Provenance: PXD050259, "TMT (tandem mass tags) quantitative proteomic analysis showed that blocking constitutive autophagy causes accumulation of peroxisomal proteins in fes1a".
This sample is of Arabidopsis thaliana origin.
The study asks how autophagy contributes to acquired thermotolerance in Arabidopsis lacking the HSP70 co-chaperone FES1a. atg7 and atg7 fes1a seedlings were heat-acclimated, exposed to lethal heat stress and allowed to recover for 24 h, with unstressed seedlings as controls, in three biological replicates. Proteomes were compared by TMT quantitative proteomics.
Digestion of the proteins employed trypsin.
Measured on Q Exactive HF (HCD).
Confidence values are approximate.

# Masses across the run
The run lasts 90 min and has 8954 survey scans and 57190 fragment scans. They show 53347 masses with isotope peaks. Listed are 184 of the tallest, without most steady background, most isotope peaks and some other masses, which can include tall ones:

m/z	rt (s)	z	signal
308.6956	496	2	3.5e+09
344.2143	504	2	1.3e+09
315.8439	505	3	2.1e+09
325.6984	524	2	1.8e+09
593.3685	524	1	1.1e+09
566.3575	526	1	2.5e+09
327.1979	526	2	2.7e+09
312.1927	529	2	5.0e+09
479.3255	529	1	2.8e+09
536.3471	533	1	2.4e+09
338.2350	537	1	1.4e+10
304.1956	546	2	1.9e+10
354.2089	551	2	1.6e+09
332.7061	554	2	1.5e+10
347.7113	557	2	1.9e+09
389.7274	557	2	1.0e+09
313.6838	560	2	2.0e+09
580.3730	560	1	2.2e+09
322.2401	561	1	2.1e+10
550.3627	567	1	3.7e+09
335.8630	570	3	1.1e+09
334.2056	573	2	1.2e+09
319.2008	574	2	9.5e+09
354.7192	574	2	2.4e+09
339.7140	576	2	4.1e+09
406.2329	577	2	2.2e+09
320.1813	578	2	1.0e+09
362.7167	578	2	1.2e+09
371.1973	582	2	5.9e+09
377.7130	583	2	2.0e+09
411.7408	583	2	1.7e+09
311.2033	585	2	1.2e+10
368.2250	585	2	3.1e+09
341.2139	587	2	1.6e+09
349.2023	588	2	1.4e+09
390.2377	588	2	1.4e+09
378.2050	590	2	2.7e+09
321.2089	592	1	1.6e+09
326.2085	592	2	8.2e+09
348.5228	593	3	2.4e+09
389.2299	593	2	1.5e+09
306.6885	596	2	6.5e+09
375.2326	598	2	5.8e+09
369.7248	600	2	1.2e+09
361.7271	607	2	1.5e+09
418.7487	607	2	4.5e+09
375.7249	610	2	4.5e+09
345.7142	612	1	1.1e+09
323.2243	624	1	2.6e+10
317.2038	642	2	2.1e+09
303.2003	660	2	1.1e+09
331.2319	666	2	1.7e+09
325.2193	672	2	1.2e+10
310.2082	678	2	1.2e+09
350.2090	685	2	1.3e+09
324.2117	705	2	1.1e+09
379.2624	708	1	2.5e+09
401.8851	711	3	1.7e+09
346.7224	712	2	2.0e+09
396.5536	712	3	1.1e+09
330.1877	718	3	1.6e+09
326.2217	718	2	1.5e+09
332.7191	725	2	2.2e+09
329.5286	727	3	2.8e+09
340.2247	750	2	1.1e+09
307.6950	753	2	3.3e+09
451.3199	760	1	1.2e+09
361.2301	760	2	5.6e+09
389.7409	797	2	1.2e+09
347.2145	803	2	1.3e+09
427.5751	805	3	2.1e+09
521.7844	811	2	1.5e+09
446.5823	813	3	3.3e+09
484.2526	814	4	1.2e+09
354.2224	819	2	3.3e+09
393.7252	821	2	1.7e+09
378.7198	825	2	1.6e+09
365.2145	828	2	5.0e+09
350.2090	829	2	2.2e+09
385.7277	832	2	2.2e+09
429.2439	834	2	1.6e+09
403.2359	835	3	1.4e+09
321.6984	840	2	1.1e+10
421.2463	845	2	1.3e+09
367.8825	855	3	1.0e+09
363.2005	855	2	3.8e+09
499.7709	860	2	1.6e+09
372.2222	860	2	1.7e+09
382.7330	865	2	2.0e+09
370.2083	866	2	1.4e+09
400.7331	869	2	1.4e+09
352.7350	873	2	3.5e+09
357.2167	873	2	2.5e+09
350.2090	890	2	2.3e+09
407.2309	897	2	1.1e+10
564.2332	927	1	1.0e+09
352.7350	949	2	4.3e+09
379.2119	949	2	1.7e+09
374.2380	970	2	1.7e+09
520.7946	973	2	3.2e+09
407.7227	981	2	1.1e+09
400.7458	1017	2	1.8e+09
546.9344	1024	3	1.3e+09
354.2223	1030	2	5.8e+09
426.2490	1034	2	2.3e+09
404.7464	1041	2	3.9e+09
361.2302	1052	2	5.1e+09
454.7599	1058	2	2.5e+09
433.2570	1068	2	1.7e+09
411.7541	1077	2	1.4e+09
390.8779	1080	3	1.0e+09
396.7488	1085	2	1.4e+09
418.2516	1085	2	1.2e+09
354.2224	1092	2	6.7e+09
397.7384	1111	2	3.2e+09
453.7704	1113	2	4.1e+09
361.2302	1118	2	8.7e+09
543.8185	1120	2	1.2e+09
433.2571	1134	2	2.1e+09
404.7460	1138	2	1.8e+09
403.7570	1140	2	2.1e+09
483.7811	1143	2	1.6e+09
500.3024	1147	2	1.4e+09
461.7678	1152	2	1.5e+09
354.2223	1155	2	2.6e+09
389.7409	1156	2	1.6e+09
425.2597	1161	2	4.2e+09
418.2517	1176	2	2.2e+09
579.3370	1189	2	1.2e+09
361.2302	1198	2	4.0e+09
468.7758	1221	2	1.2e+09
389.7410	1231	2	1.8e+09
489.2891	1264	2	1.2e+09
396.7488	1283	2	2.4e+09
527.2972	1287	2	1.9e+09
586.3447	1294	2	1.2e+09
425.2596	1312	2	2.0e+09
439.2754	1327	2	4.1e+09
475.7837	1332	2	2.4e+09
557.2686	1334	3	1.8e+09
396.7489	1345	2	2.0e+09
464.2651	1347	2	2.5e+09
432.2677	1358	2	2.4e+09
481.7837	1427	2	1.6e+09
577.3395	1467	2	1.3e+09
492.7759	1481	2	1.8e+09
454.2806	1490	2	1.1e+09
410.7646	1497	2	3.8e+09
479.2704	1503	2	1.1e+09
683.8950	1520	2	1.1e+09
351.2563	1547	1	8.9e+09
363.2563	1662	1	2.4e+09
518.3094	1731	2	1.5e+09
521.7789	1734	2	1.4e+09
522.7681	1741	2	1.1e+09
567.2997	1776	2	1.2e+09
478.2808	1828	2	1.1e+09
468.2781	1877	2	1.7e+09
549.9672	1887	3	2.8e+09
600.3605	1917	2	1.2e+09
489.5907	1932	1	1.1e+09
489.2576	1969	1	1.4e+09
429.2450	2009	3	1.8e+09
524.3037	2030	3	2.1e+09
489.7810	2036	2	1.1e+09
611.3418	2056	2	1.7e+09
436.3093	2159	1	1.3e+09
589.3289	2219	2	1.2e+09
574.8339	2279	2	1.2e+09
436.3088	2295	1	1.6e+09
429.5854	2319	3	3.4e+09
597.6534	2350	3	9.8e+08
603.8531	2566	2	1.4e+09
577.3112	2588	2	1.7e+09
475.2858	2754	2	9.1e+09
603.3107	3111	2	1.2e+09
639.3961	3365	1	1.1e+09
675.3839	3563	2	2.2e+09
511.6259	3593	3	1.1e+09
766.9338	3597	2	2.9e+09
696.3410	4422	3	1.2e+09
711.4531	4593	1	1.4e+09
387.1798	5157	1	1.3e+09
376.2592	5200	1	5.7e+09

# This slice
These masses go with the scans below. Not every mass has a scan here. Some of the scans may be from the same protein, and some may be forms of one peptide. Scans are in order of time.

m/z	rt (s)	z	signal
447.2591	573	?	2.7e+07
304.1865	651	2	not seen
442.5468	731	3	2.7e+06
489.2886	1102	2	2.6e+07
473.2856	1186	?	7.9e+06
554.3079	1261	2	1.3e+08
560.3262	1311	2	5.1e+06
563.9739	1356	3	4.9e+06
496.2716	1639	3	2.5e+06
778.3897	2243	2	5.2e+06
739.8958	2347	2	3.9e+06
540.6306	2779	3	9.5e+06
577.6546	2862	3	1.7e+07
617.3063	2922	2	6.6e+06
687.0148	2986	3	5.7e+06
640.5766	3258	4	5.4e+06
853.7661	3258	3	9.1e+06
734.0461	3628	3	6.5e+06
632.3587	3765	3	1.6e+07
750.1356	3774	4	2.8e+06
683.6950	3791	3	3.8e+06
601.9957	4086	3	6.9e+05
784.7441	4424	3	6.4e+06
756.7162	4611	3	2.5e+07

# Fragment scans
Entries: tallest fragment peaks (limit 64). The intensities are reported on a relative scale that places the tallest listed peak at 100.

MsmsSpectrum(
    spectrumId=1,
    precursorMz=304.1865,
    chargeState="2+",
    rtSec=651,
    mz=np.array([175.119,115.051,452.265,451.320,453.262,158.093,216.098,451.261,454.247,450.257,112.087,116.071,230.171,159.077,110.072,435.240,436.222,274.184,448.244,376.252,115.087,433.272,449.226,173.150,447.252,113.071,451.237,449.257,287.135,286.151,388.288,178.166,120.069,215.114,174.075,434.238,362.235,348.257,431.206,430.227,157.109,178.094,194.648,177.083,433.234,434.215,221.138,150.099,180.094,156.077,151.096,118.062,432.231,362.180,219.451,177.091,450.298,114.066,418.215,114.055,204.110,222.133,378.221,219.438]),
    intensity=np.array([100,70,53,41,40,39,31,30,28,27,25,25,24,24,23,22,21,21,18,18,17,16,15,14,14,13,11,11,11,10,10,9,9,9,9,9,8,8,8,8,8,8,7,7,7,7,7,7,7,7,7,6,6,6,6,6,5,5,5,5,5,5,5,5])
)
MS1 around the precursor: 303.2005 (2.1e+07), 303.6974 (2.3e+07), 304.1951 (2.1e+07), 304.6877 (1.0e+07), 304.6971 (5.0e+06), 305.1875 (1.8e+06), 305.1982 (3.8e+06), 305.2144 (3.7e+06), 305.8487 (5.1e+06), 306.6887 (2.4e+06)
Fragment annotation: no ion series assigned
Match: none found

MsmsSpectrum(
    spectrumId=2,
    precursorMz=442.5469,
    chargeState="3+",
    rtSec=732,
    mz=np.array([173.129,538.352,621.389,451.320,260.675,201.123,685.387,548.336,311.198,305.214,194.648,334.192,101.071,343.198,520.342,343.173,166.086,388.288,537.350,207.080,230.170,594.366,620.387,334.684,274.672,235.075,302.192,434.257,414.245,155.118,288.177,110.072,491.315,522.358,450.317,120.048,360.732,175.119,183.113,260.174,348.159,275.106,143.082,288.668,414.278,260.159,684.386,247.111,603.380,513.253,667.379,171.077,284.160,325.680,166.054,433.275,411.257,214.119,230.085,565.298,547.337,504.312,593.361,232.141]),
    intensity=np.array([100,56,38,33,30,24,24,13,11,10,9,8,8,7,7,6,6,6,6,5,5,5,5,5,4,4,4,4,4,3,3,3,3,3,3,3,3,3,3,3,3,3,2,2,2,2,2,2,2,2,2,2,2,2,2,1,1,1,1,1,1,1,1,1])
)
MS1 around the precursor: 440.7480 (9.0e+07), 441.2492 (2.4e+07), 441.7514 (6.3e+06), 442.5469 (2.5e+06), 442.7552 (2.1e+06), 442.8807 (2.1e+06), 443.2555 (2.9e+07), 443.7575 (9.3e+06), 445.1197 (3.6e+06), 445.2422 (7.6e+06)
Fragment annotation:
175.119,y1
513.253,y4
434.257,b1
565.298,b2
110.072,imm H
305.214,tag ion
Match: (tmtpro)-EMM(ox)TSHNR
ID confidence: high

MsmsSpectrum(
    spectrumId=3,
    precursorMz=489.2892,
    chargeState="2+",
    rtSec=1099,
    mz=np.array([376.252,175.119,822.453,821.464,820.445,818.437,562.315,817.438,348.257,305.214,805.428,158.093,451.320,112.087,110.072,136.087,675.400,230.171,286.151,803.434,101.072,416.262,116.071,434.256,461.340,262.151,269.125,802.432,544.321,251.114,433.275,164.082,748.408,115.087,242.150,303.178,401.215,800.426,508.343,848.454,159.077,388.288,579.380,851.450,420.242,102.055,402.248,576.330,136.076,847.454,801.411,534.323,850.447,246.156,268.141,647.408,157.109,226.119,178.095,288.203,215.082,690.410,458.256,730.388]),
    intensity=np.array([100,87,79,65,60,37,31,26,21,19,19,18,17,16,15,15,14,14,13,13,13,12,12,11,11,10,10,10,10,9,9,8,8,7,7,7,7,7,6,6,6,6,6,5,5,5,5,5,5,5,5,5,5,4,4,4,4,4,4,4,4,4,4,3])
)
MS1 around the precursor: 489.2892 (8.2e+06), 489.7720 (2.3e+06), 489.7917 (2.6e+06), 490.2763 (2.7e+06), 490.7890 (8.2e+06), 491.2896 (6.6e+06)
Fragment annotation:
175.119,y1
246.156,y2
303.178,y3
402.248,y4
376.252,b1
576.330,b3
675.400,b4
157.109,y1-H2O
158.093,y1-NH3
286.151,y3-NH3
348.257,a1
647.408,a4
102.055,imm E
112.087,imm R-NH3
305.214,tag ion
Match: (tmtpro)-AAEVGAR
ID confidence: low

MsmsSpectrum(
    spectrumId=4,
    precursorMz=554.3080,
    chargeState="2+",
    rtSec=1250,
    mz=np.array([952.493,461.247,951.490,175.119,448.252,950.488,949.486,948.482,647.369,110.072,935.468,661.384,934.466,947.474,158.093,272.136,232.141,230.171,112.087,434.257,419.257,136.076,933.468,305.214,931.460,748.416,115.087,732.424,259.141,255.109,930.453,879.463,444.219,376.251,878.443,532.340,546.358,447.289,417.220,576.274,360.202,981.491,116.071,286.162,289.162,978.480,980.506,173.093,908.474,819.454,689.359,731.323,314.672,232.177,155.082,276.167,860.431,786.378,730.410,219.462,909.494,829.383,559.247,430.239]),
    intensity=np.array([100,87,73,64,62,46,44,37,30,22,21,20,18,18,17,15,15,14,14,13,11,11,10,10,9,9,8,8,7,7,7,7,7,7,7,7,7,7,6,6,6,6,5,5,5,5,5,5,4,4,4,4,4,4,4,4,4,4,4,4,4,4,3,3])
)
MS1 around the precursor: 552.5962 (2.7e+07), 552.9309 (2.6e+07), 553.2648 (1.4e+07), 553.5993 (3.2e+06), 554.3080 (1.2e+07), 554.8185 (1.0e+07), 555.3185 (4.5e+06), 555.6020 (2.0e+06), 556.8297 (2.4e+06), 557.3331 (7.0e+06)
Fragment annotation:
175.119,y1
289.162,y2
360.202,y3
461.247,y4
576.274,y5
689.359,y6
419.257,b1
532.340,b2
647.369,b3
748.416,b4
819.454,b5
158.093,y1-NH3
272.136,y2-NH3
444.219,y4-NH3
559.247,y5-NH3
730.410,b4-H2O
112.087,imm R-NH3
305.214,tag ion
Match: (tmtpro)-NLDTANR
ID confidence: very high

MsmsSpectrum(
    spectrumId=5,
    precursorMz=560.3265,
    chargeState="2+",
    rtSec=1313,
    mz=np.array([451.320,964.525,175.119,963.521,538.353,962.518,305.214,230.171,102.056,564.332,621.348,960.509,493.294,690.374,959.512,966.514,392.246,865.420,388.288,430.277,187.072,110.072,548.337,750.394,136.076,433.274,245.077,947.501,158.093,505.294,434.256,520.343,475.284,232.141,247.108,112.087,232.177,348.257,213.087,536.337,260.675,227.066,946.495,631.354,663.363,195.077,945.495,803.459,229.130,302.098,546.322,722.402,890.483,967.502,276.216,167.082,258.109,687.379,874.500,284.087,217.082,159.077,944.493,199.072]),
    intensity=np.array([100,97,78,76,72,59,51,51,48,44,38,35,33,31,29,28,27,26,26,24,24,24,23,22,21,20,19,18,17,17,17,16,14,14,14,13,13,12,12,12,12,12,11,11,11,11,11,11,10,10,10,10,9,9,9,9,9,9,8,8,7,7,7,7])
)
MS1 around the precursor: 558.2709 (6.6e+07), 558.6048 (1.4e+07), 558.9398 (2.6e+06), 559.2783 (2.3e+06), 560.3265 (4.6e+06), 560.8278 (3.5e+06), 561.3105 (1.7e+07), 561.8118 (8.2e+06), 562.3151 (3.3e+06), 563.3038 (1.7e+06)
Fragment annotation:
175.119,y1
430.277,y4
687.379,y6
433.274,b1
690.374,b3
803.459,b4
874.500,b5
158.093,y1-NH3
229.130,y2-NH3
102.056,imm E
112.087,imm R-NH3
305.214,tag ion
Match: (tmtpro)-QQELAAR
ID confidence: low

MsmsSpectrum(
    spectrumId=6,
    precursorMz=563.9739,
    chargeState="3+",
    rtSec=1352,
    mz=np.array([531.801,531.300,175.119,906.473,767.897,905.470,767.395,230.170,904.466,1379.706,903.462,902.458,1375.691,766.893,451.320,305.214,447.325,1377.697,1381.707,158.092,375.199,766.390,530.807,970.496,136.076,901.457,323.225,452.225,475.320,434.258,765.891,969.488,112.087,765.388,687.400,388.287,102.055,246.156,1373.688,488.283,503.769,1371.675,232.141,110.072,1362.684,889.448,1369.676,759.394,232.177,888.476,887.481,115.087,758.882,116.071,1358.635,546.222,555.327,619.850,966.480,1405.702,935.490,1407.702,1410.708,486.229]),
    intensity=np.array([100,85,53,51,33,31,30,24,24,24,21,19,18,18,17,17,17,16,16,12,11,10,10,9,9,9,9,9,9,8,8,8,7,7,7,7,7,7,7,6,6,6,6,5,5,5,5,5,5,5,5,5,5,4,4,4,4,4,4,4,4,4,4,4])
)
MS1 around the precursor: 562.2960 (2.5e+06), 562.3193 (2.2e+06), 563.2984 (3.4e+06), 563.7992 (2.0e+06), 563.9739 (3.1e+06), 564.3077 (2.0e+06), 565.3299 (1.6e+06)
Fragment annotation:
175.119,y1
452.225,y3
434.258,b1
555.327,b4^2
619.850,b5^2
158.092,y1-NH3
102.055,imm E
112.087,imm R-NH3
136.076,imm Y
305.214,tag ion
Match: (tmtpro)-ENEK(tmtpro)ENYR
ID confidence: high

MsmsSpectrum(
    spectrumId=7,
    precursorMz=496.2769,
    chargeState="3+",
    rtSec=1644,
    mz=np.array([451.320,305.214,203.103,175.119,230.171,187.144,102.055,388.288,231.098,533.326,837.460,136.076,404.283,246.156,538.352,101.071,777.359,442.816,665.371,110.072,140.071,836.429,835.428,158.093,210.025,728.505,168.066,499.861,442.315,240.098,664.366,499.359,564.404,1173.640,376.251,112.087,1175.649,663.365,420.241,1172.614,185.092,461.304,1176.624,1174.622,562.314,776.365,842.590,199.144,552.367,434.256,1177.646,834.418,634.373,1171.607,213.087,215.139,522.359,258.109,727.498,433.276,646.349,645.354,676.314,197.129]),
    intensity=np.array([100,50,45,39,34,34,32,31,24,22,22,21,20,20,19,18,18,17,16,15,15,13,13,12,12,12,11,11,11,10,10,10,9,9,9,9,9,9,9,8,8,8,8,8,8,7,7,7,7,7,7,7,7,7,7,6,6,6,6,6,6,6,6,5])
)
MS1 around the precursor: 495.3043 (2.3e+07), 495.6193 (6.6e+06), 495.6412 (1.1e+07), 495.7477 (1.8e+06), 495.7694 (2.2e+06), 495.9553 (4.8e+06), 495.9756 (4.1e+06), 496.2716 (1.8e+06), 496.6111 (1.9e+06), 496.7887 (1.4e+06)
Fragment annotation: no ion series assigned
Match: not identified

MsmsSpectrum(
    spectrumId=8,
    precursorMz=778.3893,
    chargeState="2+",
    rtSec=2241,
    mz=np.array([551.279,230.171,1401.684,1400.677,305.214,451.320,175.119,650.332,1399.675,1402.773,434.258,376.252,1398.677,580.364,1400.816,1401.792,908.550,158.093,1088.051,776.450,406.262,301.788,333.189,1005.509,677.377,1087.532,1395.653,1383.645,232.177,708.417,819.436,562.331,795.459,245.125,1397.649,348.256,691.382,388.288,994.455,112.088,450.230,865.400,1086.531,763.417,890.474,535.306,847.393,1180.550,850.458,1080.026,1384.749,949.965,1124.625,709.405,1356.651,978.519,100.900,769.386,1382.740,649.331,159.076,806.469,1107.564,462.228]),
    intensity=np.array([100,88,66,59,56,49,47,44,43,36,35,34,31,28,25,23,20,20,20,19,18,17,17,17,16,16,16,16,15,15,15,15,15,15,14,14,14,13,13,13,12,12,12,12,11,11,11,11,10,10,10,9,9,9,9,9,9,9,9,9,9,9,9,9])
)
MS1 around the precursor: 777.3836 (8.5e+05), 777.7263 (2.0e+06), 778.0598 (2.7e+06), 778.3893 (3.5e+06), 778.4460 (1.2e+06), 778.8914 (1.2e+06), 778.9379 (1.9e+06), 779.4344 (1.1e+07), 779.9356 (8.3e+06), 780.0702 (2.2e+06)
Fragment annotation:
175.119,y1
450.230,y4
551.279,y5
865.400,y8
994.455,y9
376.252,b1
562.331,b2
691.382,b3
819.436,b4
890.474,b5
1005.509,b6
158.093,y1-NH3
245.125,y2-NH3
847.393,y8-H2O
348.256,a1
769.386,precursor-H2O^2
112.088,imm R-NH3
305.214,tag ion
Match: (tmtpro)-AWEQADTSTSR
ID confidence: very high

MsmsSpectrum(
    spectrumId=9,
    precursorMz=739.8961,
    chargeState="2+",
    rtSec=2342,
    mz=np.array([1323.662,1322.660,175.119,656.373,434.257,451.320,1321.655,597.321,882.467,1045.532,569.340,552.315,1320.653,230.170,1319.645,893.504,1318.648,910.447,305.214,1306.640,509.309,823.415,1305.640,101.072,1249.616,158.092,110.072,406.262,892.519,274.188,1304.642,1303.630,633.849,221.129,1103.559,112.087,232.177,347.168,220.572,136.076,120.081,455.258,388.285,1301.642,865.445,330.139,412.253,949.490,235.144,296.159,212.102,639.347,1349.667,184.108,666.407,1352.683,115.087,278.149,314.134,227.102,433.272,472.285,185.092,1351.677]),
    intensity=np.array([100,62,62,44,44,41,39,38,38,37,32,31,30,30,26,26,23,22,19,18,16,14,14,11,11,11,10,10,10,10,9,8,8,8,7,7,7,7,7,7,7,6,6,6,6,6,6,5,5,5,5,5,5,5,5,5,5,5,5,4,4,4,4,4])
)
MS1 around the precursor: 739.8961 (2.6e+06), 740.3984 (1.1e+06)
Fragment annotation:
175.119,y1
274.188,y2
472.285,y4
569.340,y5
656.373,y6
882.467,y8
1045.532,y9
434.257,b1
597.321,b2
823.415,b4
910.447,b5
158.092,y1-NH3
455.258,y4-NH3
552.315,y5-NH3
639.347,y6-NH3
865.445,y8-NH3
406.262,a1
278.149,int(PPT-H2O)
296.159,int(PPT)
314.134,int(PES)
112.087,imm R-NH3
136.076,imm Y
305.214,tag ion
Match: (tmtpro)-EYPESPPTVR
ID confidence: very high

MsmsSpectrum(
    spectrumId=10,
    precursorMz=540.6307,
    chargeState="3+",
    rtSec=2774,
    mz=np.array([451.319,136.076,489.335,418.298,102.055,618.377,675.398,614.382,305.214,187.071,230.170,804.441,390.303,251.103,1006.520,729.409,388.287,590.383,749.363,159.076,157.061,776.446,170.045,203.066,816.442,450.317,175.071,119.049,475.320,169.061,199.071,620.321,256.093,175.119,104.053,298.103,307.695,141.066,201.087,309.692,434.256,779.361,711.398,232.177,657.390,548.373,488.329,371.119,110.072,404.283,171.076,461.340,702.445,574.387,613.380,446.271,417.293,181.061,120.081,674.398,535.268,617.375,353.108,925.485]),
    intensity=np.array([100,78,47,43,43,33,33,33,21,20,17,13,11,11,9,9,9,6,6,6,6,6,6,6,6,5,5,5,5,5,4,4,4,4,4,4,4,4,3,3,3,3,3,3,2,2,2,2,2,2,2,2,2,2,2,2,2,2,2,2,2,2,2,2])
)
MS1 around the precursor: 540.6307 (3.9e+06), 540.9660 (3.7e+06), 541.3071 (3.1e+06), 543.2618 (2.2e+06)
Fragment annotation:
451.319,y1
614.382,y2
307.695,y2^2
729.409,y3
816.442,y4
418.298,b1
489.335,b2
618.377,b3
675.398,b4
804.441,b5
711.398,y3-H2O
657.390,b4-H2O
390.303,a1
461.340,a2
590.383,a3
776.446,a5
159.076,int(EG-CO)
169.061,int(EG-H2O)
175.071,int(SD-CO)
187.071,int(EG)
201.087,int(AE)
203.066,int(SD)
102.055,imm E
136.076,imm Y
305.214,tag ion
Match: (tmtpro)-LAEGESDYK(tmtpro)
ID confidence: very high

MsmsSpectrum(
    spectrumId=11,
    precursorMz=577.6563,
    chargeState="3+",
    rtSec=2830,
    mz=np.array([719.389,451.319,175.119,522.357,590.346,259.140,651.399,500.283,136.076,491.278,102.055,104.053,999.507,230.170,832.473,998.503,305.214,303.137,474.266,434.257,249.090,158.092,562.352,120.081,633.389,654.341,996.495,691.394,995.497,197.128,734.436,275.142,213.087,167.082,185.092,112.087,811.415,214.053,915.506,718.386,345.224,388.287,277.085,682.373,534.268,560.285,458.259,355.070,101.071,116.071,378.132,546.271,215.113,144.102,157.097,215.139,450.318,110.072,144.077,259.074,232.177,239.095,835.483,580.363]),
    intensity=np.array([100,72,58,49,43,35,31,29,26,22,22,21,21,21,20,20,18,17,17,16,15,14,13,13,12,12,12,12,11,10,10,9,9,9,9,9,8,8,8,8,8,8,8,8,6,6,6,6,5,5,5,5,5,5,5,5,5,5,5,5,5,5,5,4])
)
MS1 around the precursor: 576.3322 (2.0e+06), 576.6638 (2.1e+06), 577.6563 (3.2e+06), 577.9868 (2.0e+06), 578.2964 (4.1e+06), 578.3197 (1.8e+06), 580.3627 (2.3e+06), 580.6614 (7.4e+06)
Fragment annotation:
451.319,y1
522.357,y2
651.399,y3
434.257,b1
491.278,b2
590.346,b3
719.389,b4
832.473,b5
633.389,y3-H2O
734.436,y4-CH4SO
835.483,y5-CH4SO
915.506,b6-H2O
562.352,a3
691.394,a4
157.097,int(GV)
197.128,int(IT-H2O)
215.139,int(IT)
249.090,int(TM(ox))
259.074,int(M(ox)E-H2O)
277.085,int(M(ox)E)
378.132,int(TM(ox)E)
102.055,imm E
104.053,imm M
305.214,tag ion
Match: (tmtpro)-EGVEITM(ox)EAK(tmtpro)
ID confidence: very high

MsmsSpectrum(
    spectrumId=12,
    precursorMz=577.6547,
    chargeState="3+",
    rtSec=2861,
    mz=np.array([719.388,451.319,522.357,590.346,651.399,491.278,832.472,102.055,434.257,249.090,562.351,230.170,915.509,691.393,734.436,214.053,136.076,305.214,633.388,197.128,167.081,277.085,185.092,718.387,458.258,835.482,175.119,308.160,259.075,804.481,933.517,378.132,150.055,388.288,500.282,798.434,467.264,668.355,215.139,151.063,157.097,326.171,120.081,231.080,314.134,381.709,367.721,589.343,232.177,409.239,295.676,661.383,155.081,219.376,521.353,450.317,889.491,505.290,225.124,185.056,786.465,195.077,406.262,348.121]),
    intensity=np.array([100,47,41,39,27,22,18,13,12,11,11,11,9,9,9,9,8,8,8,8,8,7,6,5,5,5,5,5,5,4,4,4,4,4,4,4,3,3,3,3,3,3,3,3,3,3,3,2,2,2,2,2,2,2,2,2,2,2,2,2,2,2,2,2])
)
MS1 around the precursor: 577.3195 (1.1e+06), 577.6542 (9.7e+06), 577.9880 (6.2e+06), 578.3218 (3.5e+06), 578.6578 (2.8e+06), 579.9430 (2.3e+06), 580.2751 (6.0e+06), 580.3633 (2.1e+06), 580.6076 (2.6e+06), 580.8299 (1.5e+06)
The same precursor as scan 11. Shared peaks include that scan's b1, b2, b3, b4, b5, y1, y2 and y3.
Fragment annotation:
451.319,y1
522.357,y2
651.399,y3
798.434,y4
434.257,b1
491.278,b2
590.346,b3
719.388,b4
832.472,b5
933.517,b6
633.388,y3-H2O
734.436,y4-CH4SO
835.482,y5-CH4SO
915.509,b6-H2O
406.262,a1
562.351,a3
691.393,a4
804.481,a5
157.097,int(GV)
197.128,int(IT-H2O)
215.139,int(IT)
231.080,int(TM(ox)-H2O)
249.090,int(TM(ox))
259.075,int(M(ox)E-H2O)
277.085,int(M(ox)E)
348.121,int(M(ox)EA)
378.132,int(TM(ox)E)
102.055,imm E
305.214,tag ion
Match: (tmtpro)-EGVEITM(ox)EAK(tmtpro)
ID confidence: very high

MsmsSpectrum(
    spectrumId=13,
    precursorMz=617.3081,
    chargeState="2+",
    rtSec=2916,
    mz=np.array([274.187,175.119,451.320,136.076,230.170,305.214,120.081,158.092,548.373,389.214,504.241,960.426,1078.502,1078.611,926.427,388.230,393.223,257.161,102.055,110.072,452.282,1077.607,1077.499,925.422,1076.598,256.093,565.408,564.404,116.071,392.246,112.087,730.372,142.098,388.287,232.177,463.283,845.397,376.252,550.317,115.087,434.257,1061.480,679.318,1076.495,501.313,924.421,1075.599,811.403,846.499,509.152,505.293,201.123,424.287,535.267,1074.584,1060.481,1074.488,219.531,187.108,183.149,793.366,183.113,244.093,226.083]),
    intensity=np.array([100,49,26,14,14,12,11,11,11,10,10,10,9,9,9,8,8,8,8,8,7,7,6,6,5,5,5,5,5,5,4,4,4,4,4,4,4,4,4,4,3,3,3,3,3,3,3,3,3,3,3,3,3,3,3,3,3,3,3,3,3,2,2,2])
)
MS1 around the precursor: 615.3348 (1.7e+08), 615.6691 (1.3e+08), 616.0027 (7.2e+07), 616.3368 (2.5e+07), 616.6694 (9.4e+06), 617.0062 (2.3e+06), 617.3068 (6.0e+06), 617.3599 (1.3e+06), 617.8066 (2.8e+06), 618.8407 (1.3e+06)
Fragment annotation:
175.119,y1
274.187,y2
389.214,y3
504.241,y4
452.282,b1
730.372,b3
845.397,b4
960.426,b5
158.092,y1-NH3
257.161,y2-NH3
424.287,a1
509.152,int(YDDD)
112.087,imm R-NH3
120.081,imm F
136.076,imm Y
305.214,tag ion
Match: (tmtpro)-FYDDDVR
ID confidence: very high

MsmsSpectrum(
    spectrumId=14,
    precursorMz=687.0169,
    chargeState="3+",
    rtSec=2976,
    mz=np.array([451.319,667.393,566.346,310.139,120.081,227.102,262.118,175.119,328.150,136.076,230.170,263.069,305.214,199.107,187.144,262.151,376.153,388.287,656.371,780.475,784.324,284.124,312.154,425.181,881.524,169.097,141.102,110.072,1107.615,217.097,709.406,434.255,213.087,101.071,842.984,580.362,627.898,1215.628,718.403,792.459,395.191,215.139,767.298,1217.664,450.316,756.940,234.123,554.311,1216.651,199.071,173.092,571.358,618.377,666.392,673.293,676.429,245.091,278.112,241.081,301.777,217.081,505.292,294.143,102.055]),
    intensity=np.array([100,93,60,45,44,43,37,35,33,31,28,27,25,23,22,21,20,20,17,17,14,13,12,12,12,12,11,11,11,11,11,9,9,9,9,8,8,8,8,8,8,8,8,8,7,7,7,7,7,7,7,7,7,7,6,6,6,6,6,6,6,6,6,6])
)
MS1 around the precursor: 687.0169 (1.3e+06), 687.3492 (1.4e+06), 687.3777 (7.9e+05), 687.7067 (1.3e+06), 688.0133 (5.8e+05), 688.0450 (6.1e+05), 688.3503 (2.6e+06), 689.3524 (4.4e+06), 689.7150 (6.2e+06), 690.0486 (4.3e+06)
Fragment annotation:
451.319,y1
566.346,y2
667.393,y3
780.475,y4
881.524,y5
1107.615,y7
554.311,y7^2
262.118,b2
425.181,b3
784.324,b7
245.091,b2-NH3
767.298,b7-NH3
234.123,a2
141.102,int(PA-CO)
169.097,int(PA)
187.144,int(TI-CO)
199.071,int(TD-H2O)
199.107,int(PE-CO)
215.139,int(TI)
217.081,int(TD)
227.102,int(PE)
278.112,int(NY)
310.139,int(PET-H2O)
328.150,int(PET)
395.191,int(PAPE)
101.071,imm Q
102.055,imm E
120.081,imm F
136.076,imm Y
305.214,tag ion
Match: FNYSSGQPAPETITDK(tmtpro)
ID confidence: very high

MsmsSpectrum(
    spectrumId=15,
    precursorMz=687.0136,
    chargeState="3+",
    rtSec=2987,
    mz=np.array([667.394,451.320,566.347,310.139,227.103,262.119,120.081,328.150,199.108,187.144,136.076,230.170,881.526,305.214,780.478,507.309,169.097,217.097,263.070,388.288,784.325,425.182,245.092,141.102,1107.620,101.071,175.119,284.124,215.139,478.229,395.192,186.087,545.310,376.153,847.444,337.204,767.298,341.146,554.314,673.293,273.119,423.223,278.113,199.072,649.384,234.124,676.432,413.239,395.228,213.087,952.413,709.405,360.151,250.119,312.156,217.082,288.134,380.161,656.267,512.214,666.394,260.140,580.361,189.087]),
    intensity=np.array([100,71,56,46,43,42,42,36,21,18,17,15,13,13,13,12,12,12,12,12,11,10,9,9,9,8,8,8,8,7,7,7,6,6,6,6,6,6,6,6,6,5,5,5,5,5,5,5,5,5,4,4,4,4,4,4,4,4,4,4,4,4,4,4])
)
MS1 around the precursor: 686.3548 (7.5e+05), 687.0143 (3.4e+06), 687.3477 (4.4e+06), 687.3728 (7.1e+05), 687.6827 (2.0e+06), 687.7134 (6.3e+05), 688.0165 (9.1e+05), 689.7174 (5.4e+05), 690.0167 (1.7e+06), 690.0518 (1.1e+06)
Same precursor as scan 14 and at about the same time. Shared peaks include that scan's b7, y1, y2, y3, y4, y5, y7 and y7^2.
Fragment annotation:
451.320,y1
566.347,y2
667.394,y3
780.478,y4
881.526,y5
1107.620,y7
554.314,y7^2
262.119,b2
425.182,b3
512.214,b4
656.267,b6
784.325,b7
952.413,b9
649.384,y3-H2O
545.310,y7-H2O^2
245.092,b2-NH3
767.298,b7-NH3
234.124,a2
141.102,int(PA-CO)
169.097,int(PA)
186.087,int(GQ)
187.144,int(TI-CO)
189.087,int(TD-CO)
199.072,int(TD-H2O)
199.108,int(PE-CO)
215.139,int(TI)
217.082,int(TD)
227.103,int(PE)
250.119,int(NY-CO)
273.119,int(SGQ)
278.113,int(NY)
310.139,int(PET-H2O)
328.150,int(PET)
360.151,int(SSGQ)
395.192,int(PAPE)
101.071,imm Q
120.081,imm F
136.076,imm Y
305.214,tag ion
Match: FNYSSGQPAPETITDK(tmtpro)
ID confidence: very high

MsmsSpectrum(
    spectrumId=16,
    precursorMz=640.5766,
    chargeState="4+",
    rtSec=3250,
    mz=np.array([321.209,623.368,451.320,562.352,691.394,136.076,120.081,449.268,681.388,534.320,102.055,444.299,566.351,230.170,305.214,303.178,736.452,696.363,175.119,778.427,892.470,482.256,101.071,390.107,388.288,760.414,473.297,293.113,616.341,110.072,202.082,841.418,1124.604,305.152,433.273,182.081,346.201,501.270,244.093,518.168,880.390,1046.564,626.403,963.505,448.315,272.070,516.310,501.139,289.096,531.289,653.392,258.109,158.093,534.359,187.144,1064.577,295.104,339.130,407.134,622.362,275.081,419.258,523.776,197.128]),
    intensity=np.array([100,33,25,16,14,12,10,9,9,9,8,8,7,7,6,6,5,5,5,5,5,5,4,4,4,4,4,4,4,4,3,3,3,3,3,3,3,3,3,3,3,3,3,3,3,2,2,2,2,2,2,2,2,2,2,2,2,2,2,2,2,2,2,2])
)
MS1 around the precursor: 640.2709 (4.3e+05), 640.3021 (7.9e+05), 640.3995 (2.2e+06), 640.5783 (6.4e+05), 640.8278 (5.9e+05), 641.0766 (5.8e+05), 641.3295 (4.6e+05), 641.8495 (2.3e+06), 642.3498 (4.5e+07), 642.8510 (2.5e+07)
Fragment annotation:
451.320,y1
566.351,y2
623.368,y3
736.452,y4
449.268,b2
562.352,b3
691.394,b4
778.427,b5
892.470,b6
963.505,b7
760.414,b5-H2O
534.359,a3
275.081,int(C(cam)GG)
390.107,int(C(cam)GGD)
101.071,imm Q
102.055,imm E
305.214,tag ion
Match: (tmtpro)-SGIESNATLEC(cam)GGDQIGDK(tmtpro)
ID confidence: very high

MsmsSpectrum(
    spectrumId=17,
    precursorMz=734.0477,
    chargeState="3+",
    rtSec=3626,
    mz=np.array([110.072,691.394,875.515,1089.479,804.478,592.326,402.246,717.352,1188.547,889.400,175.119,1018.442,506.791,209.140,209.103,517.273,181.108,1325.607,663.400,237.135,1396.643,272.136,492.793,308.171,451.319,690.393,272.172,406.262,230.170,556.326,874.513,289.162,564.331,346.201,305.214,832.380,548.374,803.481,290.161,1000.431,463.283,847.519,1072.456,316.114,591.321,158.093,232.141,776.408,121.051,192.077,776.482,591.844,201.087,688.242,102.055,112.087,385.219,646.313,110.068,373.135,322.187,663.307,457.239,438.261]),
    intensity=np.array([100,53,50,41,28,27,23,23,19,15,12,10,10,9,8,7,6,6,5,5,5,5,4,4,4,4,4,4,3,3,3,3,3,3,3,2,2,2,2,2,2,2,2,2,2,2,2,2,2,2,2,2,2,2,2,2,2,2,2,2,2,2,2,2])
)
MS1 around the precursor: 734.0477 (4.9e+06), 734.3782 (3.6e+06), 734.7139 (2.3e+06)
Fragment annotation:
175.119,y1
289.162,y2
402.246,y3
517.273,y4
646.313,y5
717.352,y6
832.380,y7
889.400,y8
1018.442,y9
1089.479,y10
1188.547,y11
1325.607,y12
663.307,y12^2
1396.643,y13
406.262,b1
463.283,b2
592.326,b3
691.394,b4
804.478,b5
875.515,b6
506.791,b7^2
556.326,b8^2
591.844,b9^2
158.093,y1-NH3
272.136,y2-NH3
385.219,y3-NH3
1000.431,y9-H2O
1072.456,y10-NH3
564.331,a3
663.400,a4
776.482,a5
847.519,a6
181.108,int(AH-CO)
201.087,int(AE)
209.103,int(AH)
209.140,int(HV-CO)
237.135,int(HV)
308.171,int(AHV)
316.114,int(DAE)
322.187,int(IAH)
373.135,int(AEGD)
102.055,imm E
110.072,imm H
112.087,imm R-NH3
305.214,tag ion
Match: (tmtpro)-TGEVIAHVAEGDAEDINR
ID confidence: very high

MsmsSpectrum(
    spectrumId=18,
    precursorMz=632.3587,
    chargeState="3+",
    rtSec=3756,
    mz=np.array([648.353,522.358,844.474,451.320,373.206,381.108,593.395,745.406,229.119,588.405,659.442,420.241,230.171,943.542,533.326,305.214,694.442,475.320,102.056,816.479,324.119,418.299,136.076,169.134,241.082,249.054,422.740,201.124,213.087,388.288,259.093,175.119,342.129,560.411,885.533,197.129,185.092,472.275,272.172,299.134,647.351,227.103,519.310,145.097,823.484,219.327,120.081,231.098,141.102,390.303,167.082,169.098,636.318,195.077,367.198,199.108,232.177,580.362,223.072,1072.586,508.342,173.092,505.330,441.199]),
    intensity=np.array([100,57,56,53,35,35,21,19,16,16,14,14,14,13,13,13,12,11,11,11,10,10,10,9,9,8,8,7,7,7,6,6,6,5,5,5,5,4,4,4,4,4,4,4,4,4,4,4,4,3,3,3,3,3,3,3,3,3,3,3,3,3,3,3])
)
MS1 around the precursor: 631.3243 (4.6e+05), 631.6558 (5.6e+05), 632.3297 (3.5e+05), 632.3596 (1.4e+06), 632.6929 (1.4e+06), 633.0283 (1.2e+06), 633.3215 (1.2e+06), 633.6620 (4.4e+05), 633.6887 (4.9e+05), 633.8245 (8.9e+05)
Fragment annotation:
451.320,y1
522.358,y2
593.395,y3
694.442,y4
823.484,y5
420.241,b1
533.326,b2
648.353,b3
745.406,b4
844.474,b5
943.542,b6
1072.586,b7
505.330,a2
816.479,a5
145.097,int(TA-CO)
169.134,int(PV-CO)
173.092,int(TA)
185.092,int(DP-CO)
197.129,int(PV)
201.124,int(LD-CO)
213.087,int(DP)
229.119,int(LD)
231.098,int(ET)
241.082,int(EE-H2O)
259.093,int(EE)
102.056,imm E
305.214,tag ion
Match: (tmtpro)-DLDPVVEETAAK(tmtpro)
ID confidence: very high

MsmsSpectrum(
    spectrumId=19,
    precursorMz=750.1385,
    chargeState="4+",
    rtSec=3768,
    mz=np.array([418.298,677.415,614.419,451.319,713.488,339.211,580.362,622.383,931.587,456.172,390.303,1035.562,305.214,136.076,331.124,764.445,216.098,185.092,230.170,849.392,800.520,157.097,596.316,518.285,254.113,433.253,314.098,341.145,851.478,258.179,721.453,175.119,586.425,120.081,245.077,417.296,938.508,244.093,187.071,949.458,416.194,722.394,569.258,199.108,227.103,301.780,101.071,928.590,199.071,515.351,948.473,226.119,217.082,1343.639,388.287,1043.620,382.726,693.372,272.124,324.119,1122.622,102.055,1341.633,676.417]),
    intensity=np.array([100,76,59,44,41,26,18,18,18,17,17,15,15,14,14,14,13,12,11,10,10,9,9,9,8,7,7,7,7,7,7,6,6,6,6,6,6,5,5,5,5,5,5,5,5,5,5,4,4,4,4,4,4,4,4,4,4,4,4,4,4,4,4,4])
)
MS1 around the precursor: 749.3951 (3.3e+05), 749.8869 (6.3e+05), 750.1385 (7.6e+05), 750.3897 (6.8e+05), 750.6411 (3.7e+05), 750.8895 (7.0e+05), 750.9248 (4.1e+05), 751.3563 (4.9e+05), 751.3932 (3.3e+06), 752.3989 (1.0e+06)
Fragment annotation:
451.319,y1
580.362,y2
677.415,y3
339.211,y3^2
764.445,y4
382.726,y4^2
851.478,y5
938.508,y6
1035.562,y7
518.285,y7^2
418.298,b1
515.351,b2
614.419,b3
713.488,b4
800.520,b5
390.303,a1
586.425,a3
157.097,int(SP-CO)
185.092,int(SP)
187.071,int(GE)
199.071,int(ES-H2O)
199.108,int(PE-CO)
216.098,int(SQ)
217.082,int(ES)
227.103,int(PE)
244.093,int(QD)
245.077,int(DE)
254.113,int(SPS-H2O)
272.124,int(SPS)
331.124,int(SQD)
101.071,imm Q
102.055,imm E
305.214,tag ion
Match: (tmtpro)-IPVVSQDESGN(deam)GSLGESPSSSPEK(tmtpro) at M+1
ID confidence: moderate
Close rivals: (tmtpro)-IPVVSQDESGNGSLGESPSSSPEK(tmtpro) at M+2 (very low)
The 1 Da shift has two readings: isotope or deamidation.

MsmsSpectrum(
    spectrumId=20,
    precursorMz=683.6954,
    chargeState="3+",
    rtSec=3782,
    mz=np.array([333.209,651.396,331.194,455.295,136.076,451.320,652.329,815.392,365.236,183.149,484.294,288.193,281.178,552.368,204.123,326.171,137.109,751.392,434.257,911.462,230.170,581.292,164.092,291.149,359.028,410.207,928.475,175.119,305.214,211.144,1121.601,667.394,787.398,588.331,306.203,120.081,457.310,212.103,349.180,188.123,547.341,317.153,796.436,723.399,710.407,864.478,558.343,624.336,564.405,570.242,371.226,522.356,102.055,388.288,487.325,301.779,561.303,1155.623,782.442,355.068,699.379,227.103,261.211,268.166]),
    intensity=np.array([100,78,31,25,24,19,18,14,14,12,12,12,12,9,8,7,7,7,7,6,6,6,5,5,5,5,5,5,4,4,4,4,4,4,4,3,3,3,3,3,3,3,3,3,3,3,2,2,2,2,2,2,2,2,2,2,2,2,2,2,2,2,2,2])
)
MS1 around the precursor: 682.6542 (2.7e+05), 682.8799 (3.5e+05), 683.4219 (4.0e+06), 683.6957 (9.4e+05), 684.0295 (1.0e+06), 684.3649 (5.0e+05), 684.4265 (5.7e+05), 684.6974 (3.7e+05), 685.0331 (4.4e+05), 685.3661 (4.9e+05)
Fragment annotation:
451.320,y1
552.368,y2
667.394,y3
796.436,y4
911.462,y5
1121.601,y7
561.303,y7^2
699.379,y9^2
434.257,b1
581.292,b2
652.329,b3
815.392,b4
928.475,b5
588.331,b3-CH4SO
751.392,b4-CH4SO
864.478,b5-CH4SO
624.336,a3
787.398,a4
326.171,int(PLD)
570.242,int(PLDED)
102.055,imm E
136.076,imm Y
305.214,tag ion
Match: (tmtpro)-EM(ox)AYIPLDEDTK(tmtpro)
ID confidence: very high

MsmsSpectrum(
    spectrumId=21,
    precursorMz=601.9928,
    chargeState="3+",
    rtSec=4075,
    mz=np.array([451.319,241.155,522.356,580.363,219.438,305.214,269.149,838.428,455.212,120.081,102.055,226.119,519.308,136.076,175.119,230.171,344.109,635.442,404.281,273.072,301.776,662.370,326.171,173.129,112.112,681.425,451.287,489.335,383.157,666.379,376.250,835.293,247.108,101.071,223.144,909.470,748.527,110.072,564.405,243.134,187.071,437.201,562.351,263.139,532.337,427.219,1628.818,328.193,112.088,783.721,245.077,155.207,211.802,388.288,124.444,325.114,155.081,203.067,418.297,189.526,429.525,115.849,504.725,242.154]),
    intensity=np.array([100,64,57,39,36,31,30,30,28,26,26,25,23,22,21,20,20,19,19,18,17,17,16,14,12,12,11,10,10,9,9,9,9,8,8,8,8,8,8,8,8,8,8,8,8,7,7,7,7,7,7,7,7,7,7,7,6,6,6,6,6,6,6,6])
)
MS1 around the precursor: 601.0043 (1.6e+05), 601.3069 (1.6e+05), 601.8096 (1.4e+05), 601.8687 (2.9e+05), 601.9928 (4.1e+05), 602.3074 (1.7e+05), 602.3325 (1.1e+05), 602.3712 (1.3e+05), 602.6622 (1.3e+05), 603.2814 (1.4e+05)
Fragment annotation:
451.319,y1
580.363,y2
404.281,b1
519.308,b2
666.379,b3
838.428,b5
909.470,b6
562.351,y2-H2O
102.055,imm E
120.081,imm F
305.214,tag ion
Match: (tmtpro)-VDFGDADSLEK(tmtpro)
ID confidence: very high

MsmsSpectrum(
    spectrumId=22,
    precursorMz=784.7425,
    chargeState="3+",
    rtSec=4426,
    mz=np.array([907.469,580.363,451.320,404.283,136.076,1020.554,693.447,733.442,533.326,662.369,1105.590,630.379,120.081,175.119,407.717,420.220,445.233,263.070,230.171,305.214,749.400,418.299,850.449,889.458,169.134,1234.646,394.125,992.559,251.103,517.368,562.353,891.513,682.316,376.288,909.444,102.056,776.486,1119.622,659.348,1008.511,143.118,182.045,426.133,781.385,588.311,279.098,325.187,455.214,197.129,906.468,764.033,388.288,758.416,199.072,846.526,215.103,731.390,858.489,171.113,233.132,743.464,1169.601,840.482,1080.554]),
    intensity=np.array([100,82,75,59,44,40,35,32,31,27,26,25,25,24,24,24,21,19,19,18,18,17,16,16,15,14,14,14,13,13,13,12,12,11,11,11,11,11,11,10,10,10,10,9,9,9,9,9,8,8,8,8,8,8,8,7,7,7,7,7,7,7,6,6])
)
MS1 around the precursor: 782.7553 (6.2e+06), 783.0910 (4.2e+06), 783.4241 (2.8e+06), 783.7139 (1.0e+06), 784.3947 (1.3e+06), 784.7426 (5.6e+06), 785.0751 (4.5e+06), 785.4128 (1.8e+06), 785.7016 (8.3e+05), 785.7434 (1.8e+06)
Fragment annotation:
451.320,y1
580.363,y2
693.447,y3
840.482,y4
418.299,b1
533.326,b2
662.369,b3
749.400,b4
850.449,b5
907.469,b6
1020.554,b7
1119.622,b8
1234.646,b9
562.353,y2-H2O
776.486,y4-CH4SO
891.513,y5-CH4SO
1169.601,y7-CH4SO
731.390,b4-H2O
889.458,b6-H2O
992.559,a7
143.118,int(GI-CO)
171.113,int(GI)
215.103,int(VD)
251.103,int(DY-CO)
263.070,int(DM(ox))
279.098,int(DY)
394.125,int(DYD)
426.133,int(YDM(ox))
102.056,imm E
136.076,imm Y
305.214,tag ion
Match: (tmtpro)-LDESTGIVDYDM(ox)LEK(tmtpro)
ID confidence: very high
Another precursor seems to contribute: (tmtpro)-VPELDSSSEPVQVFDGSTR (3+), giving y1 175.119, y4 420.220, b3 630.379, y6 682.316, b4 743.464, y7 781.385, b5 858.489, y8 909.444, y9 1008.511

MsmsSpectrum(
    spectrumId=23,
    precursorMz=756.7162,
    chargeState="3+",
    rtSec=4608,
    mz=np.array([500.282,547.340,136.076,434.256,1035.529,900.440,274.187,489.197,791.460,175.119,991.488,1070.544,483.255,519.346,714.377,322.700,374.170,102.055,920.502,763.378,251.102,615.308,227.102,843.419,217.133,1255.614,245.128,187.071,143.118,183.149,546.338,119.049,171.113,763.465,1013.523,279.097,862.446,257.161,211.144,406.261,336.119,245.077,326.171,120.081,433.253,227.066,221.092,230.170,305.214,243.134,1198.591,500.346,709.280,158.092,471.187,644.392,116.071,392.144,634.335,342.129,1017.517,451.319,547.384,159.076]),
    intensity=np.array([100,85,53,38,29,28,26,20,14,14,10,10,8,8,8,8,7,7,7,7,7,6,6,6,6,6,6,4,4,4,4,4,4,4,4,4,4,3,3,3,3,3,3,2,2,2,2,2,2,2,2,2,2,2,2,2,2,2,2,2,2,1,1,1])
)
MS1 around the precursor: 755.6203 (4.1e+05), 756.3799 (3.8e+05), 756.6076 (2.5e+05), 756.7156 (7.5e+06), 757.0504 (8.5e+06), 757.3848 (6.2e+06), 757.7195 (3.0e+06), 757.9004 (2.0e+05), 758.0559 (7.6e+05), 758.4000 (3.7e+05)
Fragment annotation:
175.119,y1
274.187,y2
500.282,y4
615.308,y5
714.377,y6
843.419,y7
900.440,y8
1013.523,y9
1070.544,y10
434.256,b1
547.340,b2
644.392,b3
791.460,b4
920.502,b5
1035.529,b6
1198.591,b7
1255.614,b8
158.092,y1-NH3
257.161,y2-NH3
483.255,y4-NH3
1017.517,b6-H2O
406.261,a1
519.346,a2
763.465,a4
143.118,int(GL-CO)
159.076,int(GE-CO)
171.113,int(GL)
183.149,int(IP-CO)
187.071,int(GE)
211.144,int(IP)
217.133,int(PF-CO)
221.092,int(YG)
227.066,int(ED-H2O)
227.102,int(PE)
245.077,int(ED)
245.128,int(PF)
251.102,int(DY-CO)
279.097,int(DY)
326.171,int(PEV)
336.119,int(DYG)
342.129,int(DPE)
374.170,int(PFE)
392.144,int(FED)
489.197,int(PFED)
709.280,int(PFEDYG)
102.055,imm E
120.081,imm F
136.076,imm Y
305.214,tag ion
Match: (tmtpro)-EIPFEDYGLGEVDPEVR
ID confidence: very high

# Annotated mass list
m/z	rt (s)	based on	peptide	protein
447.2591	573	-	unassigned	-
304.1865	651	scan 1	unassigned	-
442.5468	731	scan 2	(tmtpro)-EMM(ox)TSHNR	UEV1A
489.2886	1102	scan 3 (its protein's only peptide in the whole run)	(tmtpro)-AAEVGAR (uncertain)	RAP2-1 (or a close relative), if the peptide is right (rests on one peptide)
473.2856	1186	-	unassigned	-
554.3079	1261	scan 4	(tmtpro)-NLDTANR	ALDH2B4
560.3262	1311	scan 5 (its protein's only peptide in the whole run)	(tmtpro)-QQELAAR (uncertain)	HTH TFE/IIEalpha-type domain-containing protein (A0A178W3V3), if the peptide is right (rests on one peptide)
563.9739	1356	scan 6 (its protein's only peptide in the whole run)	(tmtpro)-ENEK(tmtpro)ENYR	RUK (rests on one peptide)
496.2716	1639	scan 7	unassigned	-
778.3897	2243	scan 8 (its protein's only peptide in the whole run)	(tmtpro)-AWEQADTSTSR	LOW protein: ammonium transporter 1-like protein (A0A5S9Y9A0) (rests on one peptide)
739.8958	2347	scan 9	(tmtpro)-EYPESPPTVR	UEV1A
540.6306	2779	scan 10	(tmtpro)-LAEGESDYK(tmtpro)	TWD40-2
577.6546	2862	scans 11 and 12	(tmtpro)-EGVEITM(ox)EAK(tmtpro)	SHM3
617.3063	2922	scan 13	(tmtpro)-FYDDDVR	TWD40-2
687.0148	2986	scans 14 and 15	FNYSSGQPAPETITDK(tmtpro)	PGMP
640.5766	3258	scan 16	(tmtpro)-SGIESNATLEC(cam)GGDQIGDK(tmtpro)	ALDH2B4
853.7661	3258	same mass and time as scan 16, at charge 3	(tmtpro)-SGIESNATLEC(cam)GGDQIGDK(tmtpro)	ALDH2B4
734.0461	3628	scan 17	(tmtpro)-TGEVIAHVAEGDAEDINR	ALDH2B4
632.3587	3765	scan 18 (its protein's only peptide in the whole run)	(tmtpro)-DLDPVVEETAAK(tmtpro)	WAS/WASL-interacting family protein (F4HYQ1) (rests on one peptide)
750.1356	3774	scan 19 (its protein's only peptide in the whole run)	(tmtpro)-IPVVSQDESGN(deam)GSLGESPSSSPEK(tmtpro) at M+1 (uncertain)	AATP1 (rests on one peptide)
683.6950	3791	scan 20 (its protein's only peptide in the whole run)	(tmtpro)-EM(ox)AYIPLDEDTK(tmtpro)	AATP1 (or a close relative) (rests on one peptide)
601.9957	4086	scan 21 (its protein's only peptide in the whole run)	(tmtpro)-VDFGDADSLEK(tmtpro)	DELTA-OAT (rests on one peptide)
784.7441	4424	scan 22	(tmtpro)-LDESTGIVDYDM(ox)LEK(tmtpro)	SHM3
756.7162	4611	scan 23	(tmtpro)-EIPFEDYGLGEVDPEVR	SHM3

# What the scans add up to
- Scans 2 and 9: 2 peptides of Ubiquitin-conjugating enzyme E2 variant 1A (UEV1A, Q93YP0). These scans cover residues 73-82 and 126-133 of its 158 residues.
- Scans 4, 16 and 17: 3 peptides of Aldehyde dehydrogenase family 2 member B4, mitochondrial (ALDH2B4, Q9SU63). These scans cover residues 82-99, 396-414 and 472-478 of its 538 residues.
- Scans 10 and 13: 2 peptides of Transducin/WD40 repeat-like superfamily protein (TWD40-2, F4KIH8). These scans cover residues 67-75 and 92-98 of its 1377 residues.
- Scans 11, 12, 22 and 23: 3 peptides of Serine hydroxymethyltransferase 3, chloroplastic (SHM3, Q94JQ3). These scans cover residues 75-91, 231-245 and 475-484 of its 529 residues.
- Scans 19 and 20: 2 peptides of ADP,ATP carrier protein 1, chloroplastic (AATP1, Q39002). These scans cover residues 501-512 and 595-618 of its 624 residues. 1 of the peptides could also come from a close relative.